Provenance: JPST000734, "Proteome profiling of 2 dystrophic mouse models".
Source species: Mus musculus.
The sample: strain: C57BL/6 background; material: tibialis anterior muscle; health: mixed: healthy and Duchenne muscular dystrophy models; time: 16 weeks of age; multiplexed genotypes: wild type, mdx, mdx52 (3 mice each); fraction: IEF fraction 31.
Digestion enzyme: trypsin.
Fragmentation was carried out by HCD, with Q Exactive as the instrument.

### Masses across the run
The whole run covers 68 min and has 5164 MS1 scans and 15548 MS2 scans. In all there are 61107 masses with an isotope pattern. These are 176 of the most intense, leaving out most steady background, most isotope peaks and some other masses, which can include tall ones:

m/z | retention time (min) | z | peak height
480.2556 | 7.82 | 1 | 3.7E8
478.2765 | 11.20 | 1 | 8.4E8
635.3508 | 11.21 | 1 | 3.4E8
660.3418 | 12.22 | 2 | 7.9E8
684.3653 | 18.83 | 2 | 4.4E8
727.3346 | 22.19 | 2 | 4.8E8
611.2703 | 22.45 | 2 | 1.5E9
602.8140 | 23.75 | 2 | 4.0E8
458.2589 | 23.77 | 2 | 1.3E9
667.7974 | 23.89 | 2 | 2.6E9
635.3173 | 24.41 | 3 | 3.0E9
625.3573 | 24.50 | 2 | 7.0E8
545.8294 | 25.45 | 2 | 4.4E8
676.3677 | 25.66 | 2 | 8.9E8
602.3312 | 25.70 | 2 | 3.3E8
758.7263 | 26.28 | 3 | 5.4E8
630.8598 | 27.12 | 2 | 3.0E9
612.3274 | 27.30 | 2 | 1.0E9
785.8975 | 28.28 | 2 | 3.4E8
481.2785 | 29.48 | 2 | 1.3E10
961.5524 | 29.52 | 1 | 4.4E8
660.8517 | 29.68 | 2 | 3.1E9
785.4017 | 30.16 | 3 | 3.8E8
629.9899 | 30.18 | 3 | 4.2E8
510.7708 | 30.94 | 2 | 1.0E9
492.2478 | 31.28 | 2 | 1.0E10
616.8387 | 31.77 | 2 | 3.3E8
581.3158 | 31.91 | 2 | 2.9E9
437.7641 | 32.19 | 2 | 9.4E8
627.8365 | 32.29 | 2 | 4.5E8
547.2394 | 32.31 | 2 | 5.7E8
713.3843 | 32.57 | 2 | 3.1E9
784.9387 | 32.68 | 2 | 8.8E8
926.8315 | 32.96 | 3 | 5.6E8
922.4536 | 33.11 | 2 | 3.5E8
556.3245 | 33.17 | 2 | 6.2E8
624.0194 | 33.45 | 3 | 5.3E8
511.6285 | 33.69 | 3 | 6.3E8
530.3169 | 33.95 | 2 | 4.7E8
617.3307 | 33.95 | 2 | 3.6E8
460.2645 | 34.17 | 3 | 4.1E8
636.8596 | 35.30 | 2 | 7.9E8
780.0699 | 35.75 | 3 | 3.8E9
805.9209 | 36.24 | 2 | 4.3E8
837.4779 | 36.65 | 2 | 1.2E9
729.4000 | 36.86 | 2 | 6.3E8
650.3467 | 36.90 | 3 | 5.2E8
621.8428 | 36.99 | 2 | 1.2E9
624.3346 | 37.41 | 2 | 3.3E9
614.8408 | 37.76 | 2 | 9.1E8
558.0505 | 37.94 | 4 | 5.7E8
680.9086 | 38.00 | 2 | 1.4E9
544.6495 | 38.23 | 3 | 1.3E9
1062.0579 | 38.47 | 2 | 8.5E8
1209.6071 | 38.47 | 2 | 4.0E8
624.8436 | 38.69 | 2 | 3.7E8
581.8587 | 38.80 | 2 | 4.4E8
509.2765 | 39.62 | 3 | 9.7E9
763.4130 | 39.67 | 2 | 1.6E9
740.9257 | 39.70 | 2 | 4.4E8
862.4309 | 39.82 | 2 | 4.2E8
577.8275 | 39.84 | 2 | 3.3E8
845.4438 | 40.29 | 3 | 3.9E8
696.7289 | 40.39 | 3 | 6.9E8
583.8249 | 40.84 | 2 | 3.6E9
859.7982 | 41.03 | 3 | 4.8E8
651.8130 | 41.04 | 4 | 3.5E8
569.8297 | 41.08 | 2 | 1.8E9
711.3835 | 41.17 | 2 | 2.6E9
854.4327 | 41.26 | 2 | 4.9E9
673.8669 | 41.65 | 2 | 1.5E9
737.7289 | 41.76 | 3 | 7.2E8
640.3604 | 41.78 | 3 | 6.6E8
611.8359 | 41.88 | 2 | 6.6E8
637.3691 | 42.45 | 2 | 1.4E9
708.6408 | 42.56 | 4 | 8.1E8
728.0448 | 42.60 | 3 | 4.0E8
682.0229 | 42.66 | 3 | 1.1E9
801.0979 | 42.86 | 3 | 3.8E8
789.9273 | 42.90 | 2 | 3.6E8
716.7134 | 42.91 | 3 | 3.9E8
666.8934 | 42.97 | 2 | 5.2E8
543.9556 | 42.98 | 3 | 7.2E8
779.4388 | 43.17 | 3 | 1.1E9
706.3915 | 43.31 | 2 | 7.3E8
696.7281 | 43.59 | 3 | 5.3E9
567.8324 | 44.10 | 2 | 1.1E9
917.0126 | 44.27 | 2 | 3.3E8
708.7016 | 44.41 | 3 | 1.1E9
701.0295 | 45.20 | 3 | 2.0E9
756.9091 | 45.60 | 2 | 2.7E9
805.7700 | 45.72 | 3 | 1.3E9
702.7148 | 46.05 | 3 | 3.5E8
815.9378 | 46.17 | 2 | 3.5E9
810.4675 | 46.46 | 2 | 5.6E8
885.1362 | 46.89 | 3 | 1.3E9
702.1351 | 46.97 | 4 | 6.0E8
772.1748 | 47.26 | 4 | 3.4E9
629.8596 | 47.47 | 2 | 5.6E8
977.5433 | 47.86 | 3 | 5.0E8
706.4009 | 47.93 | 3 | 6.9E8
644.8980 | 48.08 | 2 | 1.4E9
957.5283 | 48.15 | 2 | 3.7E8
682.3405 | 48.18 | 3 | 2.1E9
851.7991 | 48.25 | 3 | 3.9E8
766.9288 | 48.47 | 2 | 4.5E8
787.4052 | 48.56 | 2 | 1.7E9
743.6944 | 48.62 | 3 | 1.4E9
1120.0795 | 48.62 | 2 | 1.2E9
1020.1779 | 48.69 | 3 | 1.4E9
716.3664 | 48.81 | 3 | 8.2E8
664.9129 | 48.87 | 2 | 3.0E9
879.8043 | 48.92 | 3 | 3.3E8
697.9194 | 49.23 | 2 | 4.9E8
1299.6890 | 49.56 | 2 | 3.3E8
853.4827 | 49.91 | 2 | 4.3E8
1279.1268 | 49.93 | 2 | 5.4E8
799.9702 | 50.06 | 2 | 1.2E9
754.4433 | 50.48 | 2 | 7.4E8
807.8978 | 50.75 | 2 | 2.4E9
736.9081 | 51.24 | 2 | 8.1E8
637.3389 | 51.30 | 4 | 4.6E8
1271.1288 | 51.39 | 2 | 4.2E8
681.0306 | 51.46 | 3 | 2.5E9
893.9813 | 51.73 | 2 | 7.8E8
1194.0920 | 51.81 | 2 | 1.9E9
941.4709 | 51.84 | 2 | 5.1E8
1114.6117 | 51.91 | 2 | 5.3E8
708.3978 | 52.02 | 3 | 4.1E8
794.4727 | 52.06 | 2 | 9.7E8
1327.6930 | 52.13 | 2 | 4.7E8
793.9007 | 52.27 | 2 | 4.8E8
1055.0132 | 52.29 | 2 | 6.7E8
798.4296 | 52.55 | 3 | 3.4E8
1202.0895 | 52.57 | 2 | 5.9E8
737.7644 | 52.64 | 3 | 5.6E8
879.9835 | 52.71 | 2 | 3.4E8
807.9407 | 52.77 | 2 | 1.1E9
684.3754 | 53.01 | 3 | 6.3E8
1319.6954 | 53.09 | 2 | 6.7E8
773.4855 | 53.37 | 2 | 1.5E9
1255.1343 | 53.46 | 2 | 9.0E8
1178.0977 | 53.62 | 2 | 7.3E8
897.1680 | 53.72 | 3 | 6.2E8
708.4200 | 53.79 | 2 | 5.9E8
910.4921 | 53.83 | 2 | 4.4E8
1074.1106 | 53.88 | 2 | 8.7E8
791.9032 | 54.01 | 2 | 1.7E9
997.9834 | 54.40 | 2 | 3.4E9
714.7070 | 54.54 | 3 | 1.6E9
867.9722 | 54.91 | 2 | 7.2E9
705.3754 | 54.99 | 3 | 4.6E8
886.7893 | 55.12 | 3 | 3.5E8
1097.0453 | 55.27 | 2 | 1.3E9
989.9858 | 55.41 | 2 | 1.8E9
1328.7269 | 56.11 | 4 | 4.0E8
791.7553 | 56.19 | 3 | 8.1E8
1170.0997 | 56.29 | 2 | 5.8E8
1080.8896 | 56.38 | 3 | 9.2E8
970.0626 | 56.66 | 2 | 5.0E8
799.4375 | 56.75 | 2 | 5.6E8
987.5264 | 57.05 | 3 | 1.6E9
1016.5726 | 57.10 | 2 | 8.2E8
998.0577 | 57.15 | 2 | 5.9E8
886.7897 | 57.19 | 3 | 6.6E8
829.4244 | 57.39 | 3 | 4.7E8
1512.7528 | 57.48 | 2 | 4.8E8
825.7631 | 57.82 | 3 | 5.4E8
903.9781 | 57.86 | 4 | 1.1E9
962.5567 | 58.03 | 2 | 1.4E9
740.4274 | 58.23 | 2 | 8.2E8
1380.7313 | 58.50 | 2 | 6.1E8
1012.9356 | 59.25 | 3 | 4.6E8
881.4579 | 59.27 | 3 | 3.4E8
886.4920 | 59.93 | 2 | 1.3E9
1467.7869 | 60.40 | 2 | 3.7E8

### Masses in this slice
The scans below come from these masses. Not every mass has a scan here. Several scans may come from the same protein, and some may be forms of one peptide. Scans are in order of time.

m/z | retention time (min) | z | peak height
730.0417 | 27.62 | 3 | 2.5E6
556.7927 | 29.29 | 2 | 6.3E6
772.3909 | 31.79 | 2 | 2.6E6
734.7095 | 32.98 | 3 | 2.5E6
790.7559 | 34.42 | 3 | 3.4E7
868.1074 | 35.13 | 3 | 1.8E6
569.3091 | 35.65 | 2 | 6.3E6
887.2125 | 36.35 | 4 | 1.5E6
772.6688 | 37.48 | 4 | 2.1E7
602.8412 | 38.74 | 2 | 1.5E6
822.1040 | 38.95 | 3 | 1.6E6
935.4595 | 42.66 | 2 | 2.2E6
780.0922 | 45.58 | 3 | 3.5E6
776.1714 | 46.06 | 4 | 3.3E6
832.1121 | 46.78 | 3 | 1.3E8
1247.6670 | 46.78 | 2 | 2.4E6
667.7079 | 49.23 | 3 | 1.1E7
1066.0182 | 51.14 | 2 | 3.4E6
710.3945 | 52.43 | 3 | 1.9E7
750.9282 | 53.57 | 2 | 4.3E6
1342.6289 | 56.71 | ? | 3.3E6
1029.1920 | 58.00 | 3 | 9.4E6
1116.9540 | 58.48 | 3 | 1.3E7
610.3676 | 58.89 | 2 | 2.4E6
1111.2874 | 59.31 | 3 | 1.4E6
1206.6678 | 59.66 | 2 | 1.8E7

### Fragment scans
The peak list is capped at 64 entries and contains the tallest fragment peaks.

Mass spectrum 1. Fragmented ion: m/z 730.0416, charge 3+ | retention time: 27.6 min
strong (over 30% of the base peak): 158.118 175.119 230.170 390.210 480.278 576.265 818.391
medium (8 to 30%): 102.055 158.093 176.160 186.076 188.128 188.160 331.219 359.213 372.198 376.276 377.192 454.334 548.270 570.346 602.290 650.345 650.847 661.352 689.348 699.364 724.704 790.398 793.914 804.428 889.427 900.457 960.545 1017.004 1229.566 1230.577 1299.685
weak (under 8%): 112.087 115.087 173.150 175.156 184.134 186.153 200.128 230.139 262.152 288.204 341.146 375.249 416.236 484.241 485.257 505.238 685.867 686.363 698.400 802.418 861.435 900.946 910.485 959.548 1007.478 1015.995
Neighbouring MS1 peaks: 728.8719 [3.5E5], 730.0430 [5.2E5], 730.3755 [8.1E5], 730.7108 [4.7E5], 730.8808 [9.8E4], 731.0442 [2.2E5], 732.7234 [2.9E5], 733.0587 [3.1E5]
Fragment annotation: 175.119 y1 | 262.152 y2 | 390.210 y3 | 505.238 y4 | 602.290 y5 | 959.548 y6 | 480.278 y6++ | 1299.685 y9 | 650.345 y9++ | 685.867 y10++ | 359.213 b1 | 416.236 b2 | 576.265 b3 | 689.348 b4 | 818.391 b5 | 889.427 b6 | 1229.566 b9 | 793.914 b10++ | 158.093 y1-NH3 | 372.198 y3-H2O | 331.219 a1 | 548.270 a3 | 661.352 a4 | 790.398 a5 | 861.435 a6 | 341.146 internal-PQD | 570.346 internal-DK[TMT6plex]P | 698.400 internal-PQDK[TMT6plex] | 910.485 internal-PQDK[TMT6plex]PD | 102.055 imm(E) | 112.087 imm(R-NH3) | 230.170 whole tag | 650.847 y9++ isotope | 686.363 y10++ isotope | 960.545 y6 isotope
Ranked matches:
  [TMT6plex]-EGC[Carbamidomethyl]LEAPQDK[TMT6plex]PDQSR	almost certain, 99%

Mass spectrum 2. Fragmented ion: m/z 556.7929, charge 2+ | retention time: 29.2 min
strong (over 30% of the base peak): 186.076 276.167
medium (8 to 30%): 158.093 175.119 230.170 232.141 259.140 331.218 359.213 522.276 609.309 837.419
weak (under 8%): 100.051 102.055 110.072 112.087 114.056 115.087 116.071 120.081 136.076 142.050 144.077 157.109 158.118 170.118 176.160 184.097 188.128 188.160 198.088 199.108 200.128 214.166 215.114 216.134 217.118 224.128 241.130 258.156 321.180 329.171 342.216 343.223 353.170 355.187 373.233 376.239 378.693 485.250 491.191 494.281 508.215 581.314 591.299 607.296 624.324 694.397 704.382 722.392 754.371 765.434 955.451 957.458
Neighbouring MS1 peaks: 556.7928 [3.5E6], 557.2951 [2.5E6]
Fragment annotation: 175.119 y1 | 276.167 y2 | 754.371 y6 | 359.213 b1 | 522.276 b2 | 609.309 b3 | 722.392 b4 | 837.419 b5 | 157.109 y1-H2O | 158.093 y1-NH3 | 258.156 y2-H2O | 259.140 y2-NH3 | 704.382 b4-H2O | 331.218 a1 | 494.281 a2 | 581.314 a3 | 694.397 a4 | 102.055 imm(E) | 112.087 imm(R-NH3) | 136.076 imm(Y) | 230.170 whole tag
Ranked matches:
  [TMT6plex]-EYSLDTR	almost certain, 99%

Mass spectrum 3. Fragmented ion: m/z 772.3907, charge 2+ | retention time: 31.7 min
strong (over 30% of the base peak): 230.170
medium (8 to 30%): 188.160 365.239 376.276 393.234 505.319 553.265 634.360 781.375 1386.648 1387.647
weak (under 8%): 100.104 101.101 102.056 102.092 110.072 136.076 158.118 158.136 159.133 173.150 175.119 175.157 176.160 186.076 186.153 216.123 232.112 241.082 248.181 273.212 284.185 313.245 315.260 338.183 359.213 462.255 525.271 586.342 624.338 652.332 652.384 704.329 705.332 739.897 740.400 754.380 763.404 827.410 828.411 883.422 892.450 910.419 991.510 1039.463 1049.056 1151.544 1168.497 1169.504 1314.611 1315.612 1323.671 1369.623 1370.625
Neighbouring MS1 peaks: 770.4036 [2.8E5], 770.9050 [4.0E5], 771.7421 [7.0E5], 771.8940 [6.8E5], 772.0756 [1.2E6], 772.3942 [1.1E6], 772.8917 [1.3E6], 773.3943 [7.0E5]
Fragment annotation: 376.276 y1 | 505.319 y2 | 634.360 y3 | 763.404 y4 | 892.450 y5 | 991.510 y6 | 1151.544 y7 | 393.234 b1 | 553.265 b2 | 652.332 b3 | 781.375 b4 | 910.419 b5 | 1039.463 b6 | 1168.497 b7 | 365.239 a1 | 525.271 a2 | 624.338 a3 | 102.056 imm(E) | 136.076 imm(Y) | 230.170 whole tag | 1169.504 b7 isotope
Ranked matches:
  [TMT6plex]-YC[Carbamidomethyl]VEEEEK[TMT6plex]	almost certain, 99%

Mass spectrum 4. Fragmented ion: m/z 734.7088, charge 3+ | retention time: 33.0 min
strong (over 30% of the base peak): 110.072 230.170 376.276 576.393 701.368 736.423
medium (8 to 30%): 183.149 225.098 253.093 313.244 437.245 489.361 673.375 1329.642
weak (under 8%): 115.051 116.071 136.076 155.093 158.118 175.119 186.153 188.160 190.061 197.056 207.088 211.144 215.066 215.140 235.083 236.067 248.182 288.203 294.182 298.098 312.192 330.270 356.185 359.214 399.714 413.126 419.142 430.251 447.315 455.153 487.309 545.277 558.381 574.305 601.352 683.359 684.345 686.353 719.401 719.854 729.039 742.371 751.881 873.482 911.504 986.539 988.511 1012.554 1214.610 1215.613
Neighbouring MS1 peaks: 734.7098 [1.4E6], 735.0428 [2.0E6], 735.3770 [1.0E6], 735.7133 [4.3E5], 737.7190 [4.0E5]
Fragment annotation: 376.276 y1 | 489.361 y2 | 576.393 y3 | 736.423 y4 | 873.482 y5 | 437.245 y5++ | 988.511 y6 | 701.368 b3 | 399.714 b4++ | 911.504 b5 | 1012.554 b6 | 1214.610 b8 | 1329.642 b9 | 558.381 y3-H2O | 719.401 y4-NH3 | 742.371 y11-H2O++ | 683.359 b3-H2O | 684.345 b3-NH3 | 673.375 a3 | 729.039 precursor-NH3+++ | 183.149 internal-PL-CO | 211.144 internal-PL | 215.140 internal-LT | 225.098 internal-DH-CO | 253.093 internal-DH | 294.182 internal-PLT-H2O | 298.098 internal-HC[Carbamidomethyl] | 312.192 internal-PLT | 413.126 internal-DHC[Carbamidomethyl] | 419.142 internal-TSDD | 455.153 internal-SDDH | 110.072 imm(H) | 230.170 whole tag | 1215.613 b8 isotope
Ranked matches:
  [TMT6plex]-NEK[Succinyl]PLTSDDHC[Carbamidomethyl]SLK[TMT6plex]	highly likely, 90%

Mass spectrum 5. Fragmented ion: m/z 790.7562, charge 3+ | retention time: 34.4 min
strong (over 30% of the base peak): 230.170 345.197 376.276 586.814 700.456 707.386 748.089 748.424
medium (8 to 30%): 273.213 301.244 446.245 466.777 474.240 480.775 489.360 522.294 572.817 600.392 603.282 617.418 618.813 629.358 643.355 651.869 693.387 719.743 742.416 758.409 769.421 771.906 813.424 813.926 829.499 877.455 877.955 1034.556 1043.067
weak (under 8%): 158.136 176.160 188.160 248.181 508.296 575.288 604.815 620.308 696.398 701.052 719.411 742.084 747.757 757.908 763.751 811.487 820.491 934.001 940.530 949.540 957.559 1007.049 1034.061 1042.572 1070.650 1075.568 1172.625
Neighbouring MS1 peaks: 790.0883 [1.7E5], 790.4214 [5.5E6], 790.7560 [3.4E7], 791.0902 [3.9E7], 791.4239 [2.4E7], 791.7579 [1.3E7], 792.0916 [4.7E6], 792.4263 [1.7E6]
Fragment annotation: 376.276 y1 | 489.360 y2 | 617.418 y3 | 345.197 b1 | 474.240 b2 | 603.282 b3 | 480.775 b4++ | 618.813 b6++ | 600.392 y3-NH3 | 700.456 y4-CH4SO | 829.499 y5-CH4SO | 957.559 y6-CH4SO | 1172.625 b6-CH4SO | 446.245 a2 | 575.288 a3 | 769.421 precursor-CH4SO+++ | 230.170 whole tag
Ranked matches:
  [TMT6plex]-DEEK[TMT6plex]M[Oxidation]ELQEM[Oxidation]QLK[TMT6plex]	almost certain, 99%

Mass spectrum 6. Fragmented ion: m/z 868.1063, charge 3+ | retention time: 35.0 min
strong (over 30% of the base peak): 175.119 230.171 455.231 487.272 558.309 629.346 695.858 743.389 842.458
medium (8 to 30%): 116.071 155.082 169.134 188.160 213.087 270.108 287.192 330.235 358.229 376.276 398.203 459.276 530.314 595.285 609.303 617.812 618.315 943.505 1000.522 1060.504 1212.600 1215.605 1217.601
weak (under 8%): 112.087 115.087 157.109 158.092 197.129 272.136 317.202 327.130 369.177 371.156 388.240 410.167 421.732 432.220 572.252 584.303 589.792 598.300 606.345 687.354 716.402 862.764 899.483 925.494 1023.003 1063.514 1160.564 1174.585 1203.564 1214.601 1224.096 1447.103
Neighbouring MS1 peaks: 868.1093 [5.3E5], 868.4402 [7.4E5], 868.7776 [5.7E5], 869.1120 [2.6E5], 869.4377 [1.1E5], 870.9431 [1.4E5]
Fragment annotation: 175.119 y1 | 432.220 y4 | 595.285 y5 | 455.231 y8++ | 617.812 y11++ | 695.858 y13++ | 1023.003 y20++ | 287.192 b1 | 358.229 b2 | 487.272 b3 | 558.309 b4 | 629.346 b5 | 743.389 b6 | 842.458 b7 | 943.505 b8 | 1000.522 b9 | 1212.600 b11 | 1214.601 b23++ | 157.109 y1-H2O | 158.092 y1-NH3 | 272.136 y2-H2O | 1217.601 y11-NH3 | 609.303 y11-NH3++ | 925.494 b8-H2O | 330.235 a2 | 459.276 a3 | 530.314 a4 | 155.082 internal-GP | 169.134 internal-VP-CO | 197.129 internal-VP | 213.087 internal-PD | 270.108 internal-GPD | 327.130 internal-GPDG | 369.177 internal-PDGV | 371.156 internal-TGPD | 112.087 imm(R-NH3) | 230.171 whole tag | 618.315 y11++ isotope
Ranked matches:
  [TMT6plex]-GAEAANVTGPDGVPVEGSR[Methyl]YAADR	about even, 45%
  [TMT6plex]-GAEAANVTGPDGVPVE[Methyl]GSRYAADR	about even, 40%
  something else	less likely, 15%
These differ only in where the modification sits.

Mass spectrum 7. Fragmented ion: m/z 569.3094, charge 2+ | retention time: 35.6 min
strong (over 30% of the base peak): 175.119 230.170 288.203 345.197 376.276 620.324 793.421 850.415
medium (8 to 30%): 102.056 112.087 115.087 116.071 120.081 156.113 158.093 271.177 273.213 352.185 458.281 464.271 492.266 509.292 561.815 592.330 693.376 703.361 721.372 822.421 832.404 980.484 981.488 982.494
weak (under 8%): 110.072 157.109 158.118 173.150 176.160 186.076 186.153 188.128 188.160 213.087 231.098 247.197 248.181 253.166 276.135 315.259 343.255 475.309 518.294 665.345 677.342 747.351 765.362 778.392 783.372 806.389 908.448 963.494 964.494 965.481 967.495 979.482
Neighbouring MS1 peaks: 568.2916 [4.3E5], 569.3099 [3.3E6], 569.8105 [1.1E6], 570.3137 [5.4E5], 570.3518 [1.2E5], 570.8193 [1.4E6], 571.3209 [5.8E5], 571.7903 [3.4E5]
Fragment annotation: 175.119 y1 | 288.203 y2 | 518.294 y4 | 793.421 y6 | 345.197 b1 | 492.266 b2 | 620.324 b3 | 721.372 b4 | 850.415 b5 | 963.494 b6 | 157.109 y1-H2O | 158.093 y1-NH3 | 271.177 y2-NH3 | 703.361 b4-H2O | 832.404 b5-H2O | 464.271 a2 | 592.330 a3 | 693.376 a4 | 822.421 a5 | 213.087 internal-TE-H2O | 231.098 internal-TE | 276.135 internal-FQ | 102.056 imm(E) | 112.087 imm(R-NH3) | 120.081 imm(F) | 230.170 whole tag
Ranked matches:
  [TMT6plex]-DFQTELR	almost certain, 99%

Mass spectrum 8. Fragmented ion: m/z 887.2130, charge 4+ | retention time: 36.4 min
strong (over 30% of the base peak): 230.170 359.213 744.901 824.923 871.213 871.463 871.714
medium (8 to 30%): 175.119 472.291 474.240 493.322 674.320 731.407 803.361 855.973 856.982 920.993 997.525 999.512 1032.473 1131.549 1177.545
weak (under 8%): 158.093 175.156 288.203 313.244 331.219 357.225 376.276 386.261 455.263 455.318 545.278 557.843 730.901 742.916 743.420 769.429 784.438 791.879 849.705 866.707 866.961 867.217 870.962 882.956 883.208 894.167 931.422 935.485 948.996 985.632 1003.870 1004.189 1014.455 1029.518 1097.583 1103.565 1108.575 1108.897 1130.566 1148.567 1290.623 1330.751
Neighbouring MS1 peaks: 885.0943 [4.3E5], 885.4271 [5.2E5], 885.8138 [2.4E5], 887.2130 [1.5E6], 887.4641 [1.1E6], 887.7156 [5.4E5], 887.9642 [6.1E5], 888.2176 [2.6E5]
Fragment annotation: 175.119 y1 | 472.291 y4 | 985.632 y7 | 493.322 y7++ | 557.843 y8++ | 1330.751 y10 | 1029.518 y17++ | 359.213 b1 | 474.240 b2 | 545.278 b3 | 674.320 b4 | 803.361 b5 | 931.422 b6 | 1032.473 b7 | 1131.549 b8 | 744.901 b9++ | 999.512 b14++ | 158.093 y1-NH3 | 357.225 y3-H2O | 455.263 y4-NH3 | 997.525 y17-CH4SO++ | 1014.455 b7-H2O | 331.219 a1 | 871.213 precursor-CH4SO++++ | 882.956 precursor-NH3++++ | 230.170 whole tag | 871.463 precursor-CH4SO++++ isotope | 871.714 precursor-CH4SO++++ 2nd isotope | 883.208 precursor-NH3++++ isotope
Ranked matches:
  [TMT6plex]-EDAEEQTVK[TMT6plex]PGPEEAM[Oxidation]SEEGK[TMT6plex]VPLSR	almost certain, 98%

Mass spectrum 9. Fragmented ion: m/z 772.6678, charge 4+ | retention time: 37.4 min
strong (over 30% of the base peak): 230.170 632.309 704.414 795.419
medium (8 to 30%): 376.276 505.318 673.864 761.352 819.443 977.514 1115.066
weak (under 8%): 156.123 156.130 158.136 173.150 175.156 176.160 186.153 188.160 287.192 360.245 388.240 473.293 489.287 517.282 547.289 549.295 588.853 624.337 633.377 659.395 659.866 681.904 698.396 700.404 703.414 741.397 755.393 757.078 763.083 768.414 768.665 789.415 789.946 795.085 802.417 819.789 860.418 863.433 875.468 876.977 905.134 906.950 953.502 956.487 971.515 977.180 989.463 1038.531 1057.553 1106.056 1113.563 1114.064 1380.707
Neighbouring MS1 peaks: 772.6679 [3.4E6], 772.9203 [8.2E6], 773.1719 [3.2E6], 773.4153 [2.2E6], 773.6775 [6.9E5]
Fragment annotation: 376.276 y1 | 505.318 y2 | 633.377 y3 | 704.414 y4 | 819.443 y5 | 588.853 y6++ | 681.904 y8++ | 789.946 y10++ | 700.404 y12+++ | 287.192 b1 | 388.240 b2 | 517.282 b3 | 632.309 b4 | 761.352 b5 | 860.418 b6 | 989.463 b7 | 673.864 b8++ | 755.393 b9++ | 863.433 b11++ | 906.950 b12++ | 956.487 b13++ | 757.078 b14+++ | 795.419 b15+++ | 802.417 y5-NH3 | 360.245 a2 | 489.287 a3 | 768.414 precursor-NH3++++ | 473.293 internal-K[TMT6plex]D | 659.395 internal-SVK[TMT6plex]D | 230.170 whole tag | 768.665 precursor-NH3++++ isotope
Ranked matches:
  [TMT6plex]-GTEDEVEK[TMT6plex]YSESVK[TMT6plex]DAQEK[TMT6plex]	almost certain, 99%

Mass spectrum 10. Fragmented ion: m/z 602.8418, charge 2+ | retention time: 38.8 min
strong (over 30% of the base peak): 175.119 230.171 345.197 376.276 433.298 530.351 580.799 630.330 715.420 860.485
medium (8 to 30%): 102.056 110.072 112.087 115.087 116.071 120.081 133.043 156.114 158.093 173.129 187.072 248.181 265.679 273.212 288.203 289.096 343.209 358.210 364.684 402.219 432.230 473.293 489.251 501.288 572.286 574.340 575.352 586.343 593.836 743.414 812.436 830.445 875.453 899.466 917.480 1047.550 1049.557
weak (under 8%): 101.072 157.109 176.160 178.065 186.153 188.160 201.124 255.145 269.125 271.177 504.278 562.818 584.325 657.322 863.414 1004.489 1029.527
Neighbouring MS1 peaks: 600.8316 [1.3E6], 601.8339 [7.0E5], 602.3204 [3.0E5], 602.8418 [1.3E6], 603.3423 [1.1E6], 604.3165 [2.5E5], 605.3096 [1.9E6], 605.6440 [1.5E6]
Fragment annotation: 175.119 y1 | 288.203 y2 | 575.352 y5 | 860.485 y8 | 345.197 b1 | 402.219 b2 | 501.288 b3 | 630.330 b4 | 743.414 b5 | 830.445 b6 | 917.480 b7 | 157.109 y1-H2O | 158.093 y1-NH3 | 271.177 y2-NH3 | 358.210 y3-NH3 | 812.436 b6-H2O | 899.466 b7-H2O | 473.293 a3 | 715.420 a5 | 593.836 precursor-H2O++ | 102.056 imm(E) | 112.087 imm(R-NH3) | 230.171 whole tag
Ranked matches:
  [TMT6plex]-N[Deamidated]GVELSSLR	almost certain, 99%

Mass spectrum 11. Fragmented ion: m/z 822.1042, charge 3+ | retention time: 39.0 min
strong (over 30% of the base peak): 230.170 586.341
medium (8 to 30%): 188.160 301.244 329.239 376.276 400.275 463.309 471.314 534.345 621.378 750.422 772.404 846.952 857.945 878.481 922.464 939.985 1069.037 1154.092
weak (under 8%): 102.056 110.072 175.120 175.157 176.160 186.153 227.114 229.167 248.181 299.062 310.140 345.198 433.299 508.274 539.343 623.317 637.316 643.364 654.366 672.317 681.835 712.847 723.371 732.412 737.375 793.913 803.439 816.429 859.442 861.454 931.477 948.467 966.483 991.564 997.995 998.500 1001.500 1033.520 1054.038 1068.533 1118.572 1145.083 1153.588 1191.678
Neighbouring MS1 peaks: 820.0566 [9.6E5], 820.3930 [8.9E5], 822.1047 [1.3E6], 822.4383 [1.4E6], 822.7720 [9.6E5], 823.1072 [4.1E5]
Fragment annotation: 376.276 y1 | 463.309 y2 | 534.345 y3 | 621.378 y4 | 750.422 y5 | 878.481 y6 | 991.564 y7 | 1191.678 y9 | 803.439 y12++ | 846.952 y13++ | 939.985 y15++ | 1068.533 y18++ | 329.239 b1 | 400.275 b2 | 471.314 b3 | 586.341 b4 | 643.364 b5 | 772.404 b6 | 859.442 b7 | 508.274 b8++ | 637.316 b10++ | 737.375 b12++ | 793.913 b13++ | 857.945 b14++ | 922.464 b15++ | 1001.500 b17++ | 732.412 y5-H2O | 861.454 y6-NH3 | 931.477 y15-NH3++ | 672.317 b11-NH3++ | 301.244 a1 | 816.429 precursor-NH3+++ | 102.056 imm(E) | 230.170 whole tag | 1069.037 y18++ isotope
Ranked matches:
  [TMT6plex]-VAADGESREESLIQESASK[TMT6plex]	almost certain, 99%

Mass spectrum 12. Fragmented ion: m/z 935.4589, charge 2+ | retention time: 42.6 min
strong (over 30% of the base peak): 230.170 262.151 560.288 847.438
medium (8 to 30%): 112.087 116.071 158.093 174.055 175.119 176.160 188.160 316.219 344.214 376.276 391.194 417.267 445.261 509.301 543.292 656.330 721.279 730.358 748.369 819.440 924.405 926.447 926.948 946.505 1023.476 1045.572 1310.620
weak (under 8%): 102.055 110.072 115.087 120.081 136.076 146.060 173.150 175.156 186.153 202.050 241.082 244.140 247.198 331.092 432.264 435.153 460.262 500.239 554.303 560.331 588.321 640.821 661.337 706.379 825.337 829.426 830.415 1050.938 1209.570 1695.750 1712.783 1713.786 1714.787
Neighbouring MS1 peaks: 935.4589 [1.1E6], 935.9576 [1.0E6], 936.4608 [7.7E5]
Fragment annotation: 175.119 y1 | 262.151 y2 | 391.194 y3 | 825.337 y6 | 924.405 y7 | 1023.476 y8 | 1209.570 y10 | 1310.620 y11 | 344.214 b1 | 445.261 b2 | 560.288 b3 | 661.337 b4 | 748.369 b5 | 847.438 b6 | 946.505 b7 | 1045.572 b8 | 158.093 y1-NH3 | 244.140 y2-H2O | 721.279 y5-NH3 | 730.358 b5-H2O | 829.426 b6-H2O | 830.415 b6-NH3 | 316.219 a1 | 417.267 a2 | 819.440 a6 | 926.447 precursor-H2O++ | 926.948 precursor-NH3++ | 435.153 internal-SW[Dioxidation]E | 102.055 imm(E) | 112.087 imm(R-NH3) | 230.170 whole tag
Ranked matches:
  [TMT6plex]-NTDTSVVVSW[Dioxidation]EESR	highly likely, 85%
  something else	less likely, 15%

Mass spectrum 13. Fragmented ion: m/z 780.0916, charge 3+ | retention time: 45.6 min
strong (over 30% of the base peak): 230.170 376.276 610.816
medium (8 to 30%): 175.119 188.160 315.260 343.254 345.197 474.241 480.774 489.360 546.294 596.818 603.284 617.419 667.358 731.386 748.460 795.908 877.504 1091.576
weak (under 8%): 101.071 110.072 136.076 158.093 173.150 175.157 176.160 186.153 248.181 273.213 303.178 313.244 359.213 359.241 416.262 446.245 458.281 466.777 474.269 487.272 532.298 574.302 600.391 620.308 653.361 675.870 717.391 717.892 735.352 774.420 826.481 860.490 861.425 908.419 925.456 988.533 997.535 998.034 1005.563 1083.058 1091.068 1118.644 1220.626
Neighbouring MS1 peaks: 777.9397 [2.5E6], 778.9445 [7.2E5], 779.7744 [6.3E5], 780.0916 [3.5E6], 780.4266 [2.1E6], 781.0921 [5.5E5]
Against scan 5, the neutral mass is about 31.99 Da lighter. Shared peaks include scan 5's b1, b2, b3, b4++, y1, y2 and y3.
Fragment annotation: 376.276 y1 | 489.360 y2 | 617.419 y3 | 748.460 y4 | 877.504 y5 | 1005.563 y6 | 1118.644 y7 | 997.535 y12++ | 345.197 b1 | 474.241 b2 | 603.284 b3 | 480.774 b4++ | 1091.576 b5 | 546.294 b5++ | 1220.626 b6 | 610.816 b6++ | 667.358 b7++ | 731.386 b8++ | 795.908 b9++ | 861.425 b10++ | 925.456 b11++ | 600.391 y3-NH3 | 988.533 y6-NH3 | 446.245 a2 | 774.420 precursor-NH3+++ | 101.071 imm(Q) | 230.170 whole tag | 998.034 y12++ isotope
Ranked matches:
  [TMT6plex]-DEEK[TMT6plex]MELQEMQLK[TMT6plex]	almost certain, 99%

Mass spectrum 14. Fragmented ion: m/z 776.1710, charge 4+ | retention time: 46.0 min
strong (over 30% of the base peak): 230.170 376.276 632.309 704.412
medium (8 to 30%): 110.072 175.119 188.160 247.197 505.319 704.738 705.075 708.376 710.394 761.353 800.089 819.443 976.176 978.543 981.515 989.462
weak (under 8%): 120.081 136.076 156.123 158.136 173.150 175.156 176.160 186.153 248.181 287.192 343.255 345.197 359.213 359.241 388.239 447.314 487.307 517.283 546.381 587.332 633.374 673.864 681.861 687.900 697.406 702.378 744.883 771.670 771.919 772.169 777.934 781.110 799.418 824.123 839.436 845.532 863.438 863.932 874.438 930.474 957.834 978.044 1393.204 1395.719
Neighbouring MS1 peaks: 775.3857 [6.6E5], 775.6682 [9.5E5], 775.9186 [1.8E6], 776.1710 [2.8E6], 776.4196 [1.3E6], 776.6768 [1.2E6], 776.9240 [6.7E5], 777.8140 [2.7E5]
Fragment annotation: none made
Ranked matches: no reliable match

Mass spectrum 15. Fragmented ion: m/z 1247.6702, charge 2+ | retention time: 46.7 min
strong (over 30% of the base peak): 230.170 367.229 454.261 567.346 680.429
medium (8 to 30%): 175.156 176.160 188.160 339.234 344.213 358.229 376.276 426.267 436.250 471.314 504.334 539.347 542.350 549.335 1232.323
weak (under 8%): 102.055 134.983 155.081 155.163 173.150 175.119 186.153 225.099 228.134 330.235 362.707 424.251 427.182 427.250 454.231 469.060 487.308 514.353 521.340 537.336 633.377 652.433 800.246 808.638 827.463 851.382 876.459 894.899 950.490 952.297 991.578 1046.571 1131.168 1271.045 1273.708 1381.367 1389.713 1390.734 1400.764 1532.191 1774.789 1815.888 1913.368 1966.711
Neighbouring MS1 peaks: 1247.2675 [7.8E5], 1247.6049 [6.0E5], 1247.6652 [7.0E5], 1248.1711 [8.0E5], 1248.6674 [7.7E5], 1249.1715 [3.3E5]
Fragment annotation: 376.276 y1 | 504.334 y2 | 633.377 y3 | 876.459 y5 | 1046.571 y7 | 367.229 b1 | 454.261 b2 | 567.346 b3 | 680.429 b4 | 991.578 b7 | 487.308 y2-NH3 | 436.250 b2-H2O | 549.335 b3-H2O | 339.234 a1 | 426.267 a2 | 539.347 a3 | 652.433 a4 | 228.134 internal-IN | 427.182 internal-PVDD | 102.055 imm(E) | 230.170 whole tag
Ranked matches:
  [TMT6plex]-HSILPVDDDINGLNEEQK[TMT6plex]	almost certain, 99%

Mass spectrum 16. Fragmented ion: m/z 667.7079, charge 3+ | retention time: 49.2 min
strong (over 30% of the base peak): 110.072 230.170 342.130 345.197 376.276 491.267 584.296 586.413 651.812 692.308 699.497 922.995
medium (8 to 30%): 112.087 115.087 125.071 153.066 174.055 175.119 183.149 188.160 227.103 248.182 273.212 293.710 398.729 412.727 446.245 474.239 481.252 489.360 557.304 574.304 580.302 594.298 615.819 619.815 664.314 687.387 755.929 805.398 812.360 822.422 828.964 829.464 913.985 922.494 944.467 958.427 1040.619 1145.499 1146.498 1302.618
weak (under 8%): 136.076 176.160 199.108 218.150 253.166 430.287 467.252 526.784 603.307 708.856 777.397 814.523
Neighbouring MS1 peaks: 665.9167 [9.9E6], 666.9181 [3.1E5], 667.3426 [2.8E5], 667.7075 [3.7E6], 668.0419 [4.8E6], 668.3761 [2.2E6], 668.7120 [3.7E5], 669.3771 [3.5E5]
Fragment annotation: 376.276 y1 | 489.360 y2 | 586.413 y3 | 293.710 y3++ | 699.497 y4 | 814.523 y5 | 1040.619 y7 | 828.964 y11++ | 345.197 b1 | 474.239 b2 | 692.308 b3 | 805.398 b4 | 481.252 b5++ | 594.298 b7++ | 1302.618 b8 | 651.812 b8++ | 755.929 y10-NH3++ | 944.467 b5-NH3 | 446.245 a2 | 664.314 a3 | 777.397 a4 | 199.108 internal-PE-CO | 227.103 internal-PE | 342.130 internal-PED | 112.087 imm(R-NH3) | 230.170 whole tag | 829.464 y11++ isotope
Ranked matches:
  [TMT6plex]-DEW[Dioxidation]LRPEDLPIK[TMT6plex]	highly likely, 90%

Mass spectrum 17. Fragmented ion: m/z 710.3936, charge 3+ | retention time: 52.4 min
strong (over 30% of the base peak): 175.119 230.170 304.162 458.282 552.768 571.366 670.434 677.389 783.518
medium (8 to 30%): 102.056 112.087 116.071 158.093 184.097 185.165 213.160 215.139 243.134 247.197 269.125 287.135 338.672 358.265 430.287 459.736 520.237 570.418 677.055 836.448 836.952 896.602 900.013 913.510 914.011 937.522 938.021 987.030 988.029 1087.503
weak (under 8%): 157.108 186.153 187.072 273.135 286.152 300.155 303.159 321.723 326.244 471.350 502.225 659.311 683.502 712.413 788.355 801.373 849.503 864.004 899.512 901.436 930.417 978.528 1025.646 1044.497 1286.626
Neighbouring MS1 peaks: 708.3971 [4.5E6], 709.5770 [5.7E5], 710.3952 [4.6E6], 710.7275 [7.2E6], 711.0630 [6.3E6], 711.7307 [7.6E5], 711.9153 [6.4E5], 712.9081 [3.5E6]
Fragment annotation: 175.119 y1 | 304.162 y2 | 520.237 y4 | 338.672 y5++ | 459.736 y7++ | 552.768 y9++ | 836.448 y14++ | 458.282 b1 | 571.366 b2 | 670.434 b3 | 783.518 b4 | 896.602 b5 | 1025.646 b6 | 913.510 b13++ | 157.108 y1-H2O | 158.093 y1-NH3 | 286.152 y2-H2O | 287.135 y2-NH3 | 502.225 y4-H2O | 659.311 y5-NH3 | 788.355 y6-NH3 | 901.436 y7-NH3 | 1087.503 y9-NH3 | 430.287 a1 | 185.165 internal-LV-CO | 187.072 internal-EG | 213.160 internal-LV | 215.139 internal-LE-CO | 243.134 internal-LE | 300.155 internal-LEG | 326.244 internal-LVI | 102.056 imm(E) | 112.087 imm(R-NH3) | 230.170 whole tag | 836.952 y14++ isotope | 914.011 b13++ isotope
Ranked matches:
  [TMT6plex]-K[Succinyl]LVILEGELERSEER	highly likely, 90%

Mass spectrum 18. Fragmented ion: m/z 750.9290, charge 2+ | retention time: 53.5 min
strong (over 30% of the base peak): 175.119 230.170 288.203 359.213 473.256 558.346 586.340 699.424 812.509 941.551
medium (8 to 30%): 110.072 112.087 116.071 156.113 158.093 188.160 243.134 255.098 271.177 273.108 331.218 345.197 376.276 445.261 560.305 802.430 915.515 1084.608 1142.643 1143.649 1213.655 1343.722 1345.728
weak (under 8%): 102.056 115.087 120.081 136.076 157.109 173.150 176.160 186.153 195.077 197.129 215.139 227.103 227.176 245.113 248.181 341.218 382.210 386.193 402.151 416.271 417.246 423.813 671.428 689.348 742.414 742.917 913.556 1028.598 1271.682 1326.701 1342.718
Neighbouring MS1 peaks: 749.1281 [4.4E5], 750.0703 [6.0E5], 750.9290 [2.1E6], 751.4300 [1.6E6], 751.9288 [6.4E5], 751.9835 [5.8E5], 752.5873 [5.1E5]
Fragment annotation: 175.119 y1 | 288.203 y2 | 417.246 y3 | 560.305 y4 | 689.348 y5 | 802.430 y6 | 915.515 y7 | 1028.598 y8 | 1142.643 y9 | 359.213 b1 | 473.256 b2 | 586.340 b3 | 699.424 b4 | 812.509 b5 | 941.551 b6 | 1084.608 b7 | 1213.655 b8 | 157.109 y1-H2O | 158.093 y1-NH3 | 271.177 y2-NH3 | 331.218 a1 | 445.261 a2 | 558.346 a3 | 671.428 a4 | 913.556 a6 | 742.414 precursor-NH3++ | 215.139 internal-LE-CO | 227.176 internal-LL | 243.134 internal-LE | 245.113 internal-EE[Methyl]-CO | 255.098 internal-EE[Methyl]-H2O | 273.108 internal-EE[Methyl] | 341.218 internal-NLL | 386.193 internal-LEE[Methyl] | 402.151 internal-EE[Methyl]E | 102.056 imm(E) | 112.087 imm(R-NH3) | 230.170 whole tag | 742.917 precursor-NH3++ isotope | 1143.649 y9 isotope
Ranked matches:
  [TMT6plex]-ENLLLEE[Methyl]ELR	highly likely, 90%

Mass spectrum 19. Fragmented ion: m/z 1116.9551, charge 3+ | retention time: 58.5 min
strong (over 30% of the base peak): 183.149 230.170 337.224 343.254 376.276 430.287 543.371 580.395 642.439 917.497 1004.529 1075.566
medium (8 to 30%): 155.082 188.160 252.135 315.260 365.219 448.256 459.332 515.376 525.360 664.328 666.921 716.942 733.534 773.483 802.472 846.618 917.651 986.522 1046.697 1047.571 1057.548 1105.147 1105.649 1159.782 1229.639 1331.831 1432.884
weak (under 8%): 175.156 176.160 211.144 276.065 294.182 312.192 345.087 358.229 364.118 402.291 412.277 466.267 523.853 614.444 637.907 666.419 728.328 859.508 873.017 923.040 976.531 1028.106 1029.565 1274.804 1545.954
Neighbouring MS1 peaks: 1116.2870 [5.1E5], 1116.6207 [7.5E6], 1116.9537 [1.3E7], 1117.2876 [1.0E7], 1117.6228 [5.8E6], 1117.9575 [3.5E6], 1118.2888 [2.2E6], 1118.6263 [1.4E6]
Fragment annotation: 376.276 y1 | 733.534 y2 | 846.618 y3 | 917.651 y4 | 459.332 y4++ | 1046.697 y5 | 523.853 y5++ | 1159.782 y6 | 580.395 y6++ | 1274.804 y7 | 637.907 y7++ | 1331.831 y8 | 666.419 y8++ | 1432.884 y9 | 716.942 y9++ | 1545.954 y10 | 773.483 y10++ | 343.254 b1 | 430.287 b2 | 543.371 b3 | 642.439 b4 | 802.472 b5 | 917.497 b6 | 1004.529 b7 | 1075.566 b8 | 1229.639 b10 | 412.277 b2-H2O | 525.360 b3-H2O | 986.522 b7-H2O | 1057.548 b8-H2O | 315.260 a1 | 402.291 a2 | 515.376 a3 | 614.444 a4 | 976.531 a7 | 1047.571 a8 | 155.082 internal-PG | 183.149 internal-PI-CO | 211.144 internal-PI | 252.135 internal-PGP | 276.065 internal-C[Carbamidomethyl]D | 294.182 internal-PIT-H2O | 312.192 internal-PIT | 364.118 internal-TM[Oxidation]D | 365.219 internal-PGPI | 466.267 internal-PGPIT | 230.170 whole tag | 666.921 y8++ isotope
Ranked matches:
  [TMT6plex]-LSLVC[Carbamidomethyl]DSAPGPITM[Oxidation]DLTGDLEALK[TMT6plex]K[TMT6plex] at M+1	more likely than not, 65%
  [TMT6plex]-LSLVC[Carbamidomethyl]DSAP[Oxidation]GPITMDLTGDLEALK[TMT6plex]K[TMT6plex] at M+1	less likely, 20%
  [TMT6plex]-LSLVC[Carbamidomethyl]DSAPGP[Oxidation]ITMDLTGDLEALK[TMT6plex]K[TMT6plex] at M+1	less likely, 10%
These differ only in where the modification sits.

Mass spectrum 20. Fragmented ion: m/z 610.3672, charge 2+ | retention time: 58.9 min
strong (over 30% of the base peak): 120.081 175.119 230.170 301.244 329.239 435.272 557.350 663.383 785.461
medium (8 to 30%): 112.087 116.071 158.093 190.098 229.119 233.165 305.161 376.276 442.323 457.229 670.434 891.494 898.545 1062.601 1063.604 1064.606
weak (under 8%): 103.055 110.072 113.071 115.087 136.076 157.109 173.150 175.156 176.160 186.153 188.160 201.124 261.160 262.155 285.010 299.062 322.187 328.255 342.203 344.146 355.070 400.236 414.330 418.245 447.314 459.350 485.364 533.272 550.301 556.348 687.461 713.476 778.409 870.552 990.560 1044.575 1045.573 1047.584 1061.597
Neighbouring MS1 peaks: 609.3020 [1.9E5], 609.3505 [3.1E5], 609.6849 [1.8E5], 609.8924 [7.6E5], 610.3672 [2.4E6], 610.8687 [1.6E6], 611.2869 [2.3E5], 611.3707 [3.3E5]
Fragment annotation: 175.119 y1 | 322.187 y2 | 435.272 y3 | 550.301 y4 | 663.383 y5 | 778.409 y6 | 891.494 y7 | 329.239 b1 | 442.323 b2 | 557.350 b3 | 670.434 b4 | 785.461 b5 | 898.545 b6 | 157.109 y1-H2O | 158.093 y1-NH3 | 305.161 y2-NH3 | 418.245 y3-NH3 | 533.272 y4-NH3 | 301.244 a1 | 414.330 a2 | 870.552 a6 | 201.124 internal-LD-CO | 229.119 internal-LD | 233.165 internal-LF-CO | 261.160 internal-LF | 342.203 internal-LDL | 344.146 internal-DLD | 457.229 internal-LDLD | 112.087 imm(R-NH3) | 120.081 imm(F) | 230.170 whole tag
Ranked matches:
  [TMT6plex]-VLDLDLFR	almost certain, 99%

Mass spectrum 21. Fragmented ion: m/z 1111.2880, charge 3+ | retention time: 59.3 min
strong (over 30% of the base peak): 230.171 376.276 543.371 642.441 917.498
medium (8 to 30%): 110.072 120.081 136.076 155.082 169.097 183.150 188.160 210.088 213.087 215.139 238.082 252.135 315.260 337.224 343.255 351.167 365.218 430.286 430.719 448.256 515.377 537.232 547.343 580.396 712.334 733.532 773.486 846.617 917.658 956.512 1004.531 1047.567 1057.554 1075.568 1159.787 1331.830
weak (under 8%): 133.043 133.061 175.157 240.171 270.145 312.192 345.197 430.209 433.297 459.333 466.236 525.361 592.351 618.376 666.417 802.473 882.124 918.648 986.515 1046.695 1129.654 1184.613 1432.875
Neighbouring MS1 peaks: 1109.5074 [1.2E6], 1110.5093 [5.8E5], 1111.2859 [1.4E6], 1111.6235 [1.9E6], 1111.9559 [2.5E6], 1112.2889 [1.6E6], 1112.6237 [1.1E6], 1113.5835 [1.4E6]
Fragment annotation: 376.276 y1 | 733.532 y2 | 846.617 y3 | 917.658 y4 | 459.333 y4++ | 1046.695 y5 | 1159.787 y6 | 580.396 y6++ | 1331.830 y8 | 666.417 y8++ | 1432.875 y9 | 773.486 y10++ | 343.255 b1 | 430.286 b2 | 543.371 b3 | 642.441 b4 | 802.473 b5 | 917.498 b6 | 1004.531 b7 | 1075.568 b8 | 525.361 b3-H2O | 986.515 b7-H2O | 1057.554 b8-H2O | 315.260 a1 | 515.377 a3 | 1047.567 a8 | 155.082 internal-PG | 169.097 internal-AP | 215.139 internal-IT | 252.135 internal-PGP | 312.192 internal-PIT | 365.218 internal-PGPI | 133.043 imm(C(cam)) | 230.171 whole tag
Ranked matches:
  [TMT6plex]-LSLVC[Carbamidomethyl]DSAPGPITMDLTGDLEALK[TMT6plex]K[TMT6plex]	almost certain, 99%

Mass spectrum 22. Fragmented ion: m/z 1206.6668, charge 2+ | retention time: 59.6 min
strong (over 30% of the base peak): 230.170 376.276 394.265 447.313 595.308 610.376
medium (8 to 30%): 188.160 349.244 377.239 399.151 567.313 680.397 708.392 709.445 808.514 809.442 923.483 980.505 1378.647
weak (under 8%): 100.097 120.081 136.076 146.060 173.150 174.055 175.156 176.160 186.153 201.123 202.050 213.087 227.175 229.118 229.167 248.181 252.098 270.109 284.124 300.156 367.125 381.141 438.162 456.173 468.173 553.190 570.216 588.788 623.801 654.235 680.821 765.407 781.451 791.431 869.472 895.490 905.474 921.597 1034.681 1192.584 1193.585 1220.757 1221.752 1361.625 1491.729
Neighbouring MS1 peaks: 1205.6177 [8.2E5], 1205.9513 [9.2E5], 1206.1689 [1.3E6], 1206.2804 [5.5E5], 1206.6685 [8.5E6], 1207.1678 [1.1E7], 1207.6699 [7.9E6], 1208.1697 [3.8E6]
Fragment annotation: 376.276 y1 | 447.313 y2 | 610.376 y3 | 709.445 y4 | 808.514 y5 | 921.597 y6 | 1034.681 y7 | 1220.757 y9 | 377.239 b1 | 595.308 b2 | 708.392 b3 | 809.442 b4 | 923.483 b5 | 980.505 b6 | 1192.584 b8 | 1378.647 b10 | 1491.729 b11 | 791.431 b4-H2O | 905.474 b5-H2O | 1361.625 b10-NH3 | 349.244 a1 | 567.313 a2 | 680.397 a3 | 895.490 a5 | 201.123 internal-DI-CO | 213.087 internal-PD | 227.175 internal-IL | 229.118 internal-DI | 270.109 internal-GPD | 284.124 internal-PDA | 300.156 internal-ADI | 399.151 internal-PDAD | 120.081 imm(F) | 136.076 imm(Y) | 230.170 whole tag | 1193.585 b8 isotope | 1221.752 y9 isotope
Ranked matches:
  [TMT6plex]-FW[Dioxidation]ITNGPDADILVVYAK[TMT6plex]	highly likely, 90%

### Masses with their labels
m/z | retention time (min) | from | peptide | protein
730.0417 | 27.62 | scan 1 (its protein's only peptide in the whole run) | [TMT6plex]-EGC[Carbamidomethyl]LEAPQDK[TMT6plex]PDQSR | Lmtk2 (rests on one peptide)
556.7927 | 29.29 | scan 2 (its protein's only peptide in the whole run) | [TMT6plex]-EYSLDTR | Skic8 (rests on one peptide)
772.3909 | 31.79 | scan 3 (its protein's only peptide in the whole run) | [TMT6plex]-YC[Carbamidomethyl]VEEEEK[TMT6plex] | Gtf2i (rests on one peptide)
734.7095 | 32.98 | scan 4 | [TMT6plex]-NEK[Succinyl]PLTSDDHC[Carbamidomethyl]SLK[TMT6plex] | Myom1
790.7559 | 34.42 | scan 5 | [TMT6plex]-DEEK[TMT6plex]M[Oxidation]ELQEM[Oxidation]QLK[TMT6plex] | Tpm2
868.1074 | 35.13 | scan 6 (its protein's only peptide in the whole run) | [TMT6plex]-GAEAANVTGPDGVPVEGSR[Methyl]YAADR (site uncertain) | Ybx3 (rests on one peptide)
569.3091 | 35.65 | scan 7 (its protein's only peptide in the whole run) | [TMT6plex]-DFQTELR | Ubac1 (rests on one peptide)
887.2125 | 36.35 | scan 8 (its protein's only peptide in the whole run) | [TMT6plex]-EDAEEQTVK[TMT6plex]PGPEEAM[Oxidation]SEEGK[TMT6plex]VPLSR | Map1a (rests on one peptide)
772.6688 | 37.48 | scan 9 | [TMT6plex]-GTEDEVEK[TMT6plex]YSESVK[TMT6plex]DAQEK[TMT6plex] | Tpm2
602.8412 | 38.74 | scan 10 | [TMT6plex]-N[Deamidated]GVELSSLR | Gripap1
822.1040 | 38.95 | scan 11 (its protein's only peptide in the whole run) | [TMT6plex]-VAADGESREESLIQESASK[TMT6plex] | Bicd2 (rests on one peptide)
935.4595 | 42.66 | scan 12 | [TMT6plex]-NTDTSVVVSW[Dioxidation]EESR | Myom1
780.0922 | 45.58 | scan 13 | [TMT6plex]-DEEK[TMT6plex]MELQEMQLK[TMT6plex] | Tpm2
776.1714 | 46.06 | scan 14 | unlabelled | -
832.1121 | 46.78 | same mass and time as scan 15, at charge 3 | [TMT6plex]-HSILPVDDDINGLNEEQK[TMT6plex] | Ivd
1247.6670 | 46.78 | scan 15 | [TMT6plex]-HSILPVDDDINGLNEEQK[TMT6plex] | Ivd
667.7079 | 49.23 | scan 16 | [TMT6plex]-DEW[Dioxidation]LRPEDLPIK[TMT6plex] | Sars1
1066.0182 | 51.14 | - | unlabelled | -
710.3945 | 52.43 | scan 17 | [TMT6plex]-K[Succinyl]LVILEGELERSEER | Tpm2
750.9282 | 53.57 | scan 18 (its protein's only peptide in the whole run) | [TMT6plex]-ENLLLEE[Methyl]ELR | Synm (rests on one peptide)
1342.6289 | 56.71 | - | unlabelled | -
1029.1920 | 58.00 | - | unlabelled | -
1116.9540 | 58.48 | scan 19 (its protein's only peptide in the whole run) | [TMT6plex]-LSLVC[Carbamidomethyl]DSAPGPITM[Oxidation]DLTGDLEALK[TMT6plex]K[TMT6plex] at M+1 (site uncertain) | Arhgdib (rests on one peptide)
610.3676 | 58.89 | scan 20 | [TMT6plex]-VLDLDLFR | Sars1
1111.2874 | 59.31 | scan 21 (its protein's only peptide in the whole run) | [TMT6plex]-LSLVC[Carbamidomethyl]DSAPGPITMDLTGDLEALK[TMT6plex]K[TMT6plex] | Arhgdib (rests on one peptide)
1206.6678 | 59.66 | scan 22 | [TMT6plex]-FW[Dioxidation]ITNGPDADILVVYAK[TMT6plex] | Ivd

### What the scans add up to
- Scans 4 and 12: 2 peptides of Myomesin-1 (Myom1, Q62234). These scans cover residues 730-743 and 1591-1604 of its 1667 residues.
- Scans 5, 9, 13 and 17: 3 peptides of Tropomyosin beta chain (Tpm2, P58774). These scans cover residues 52-70, 137-149 and 168-182 of its 284 residues.
- Scans 15 and 22: 2 peptides of Isovaleryl-CoA dehydrogenase, mitochondrial (Ivd, Q9JHI5). These scans cover residues 31-48 and 195-211 of its 424 residues.
- Scans 16 and 20: 2 peptides of Serine--tRNA ligase, cytoplasmic (Sars1, P26638). These scans cover residues 2-9 and 282-293 of its 512 residues.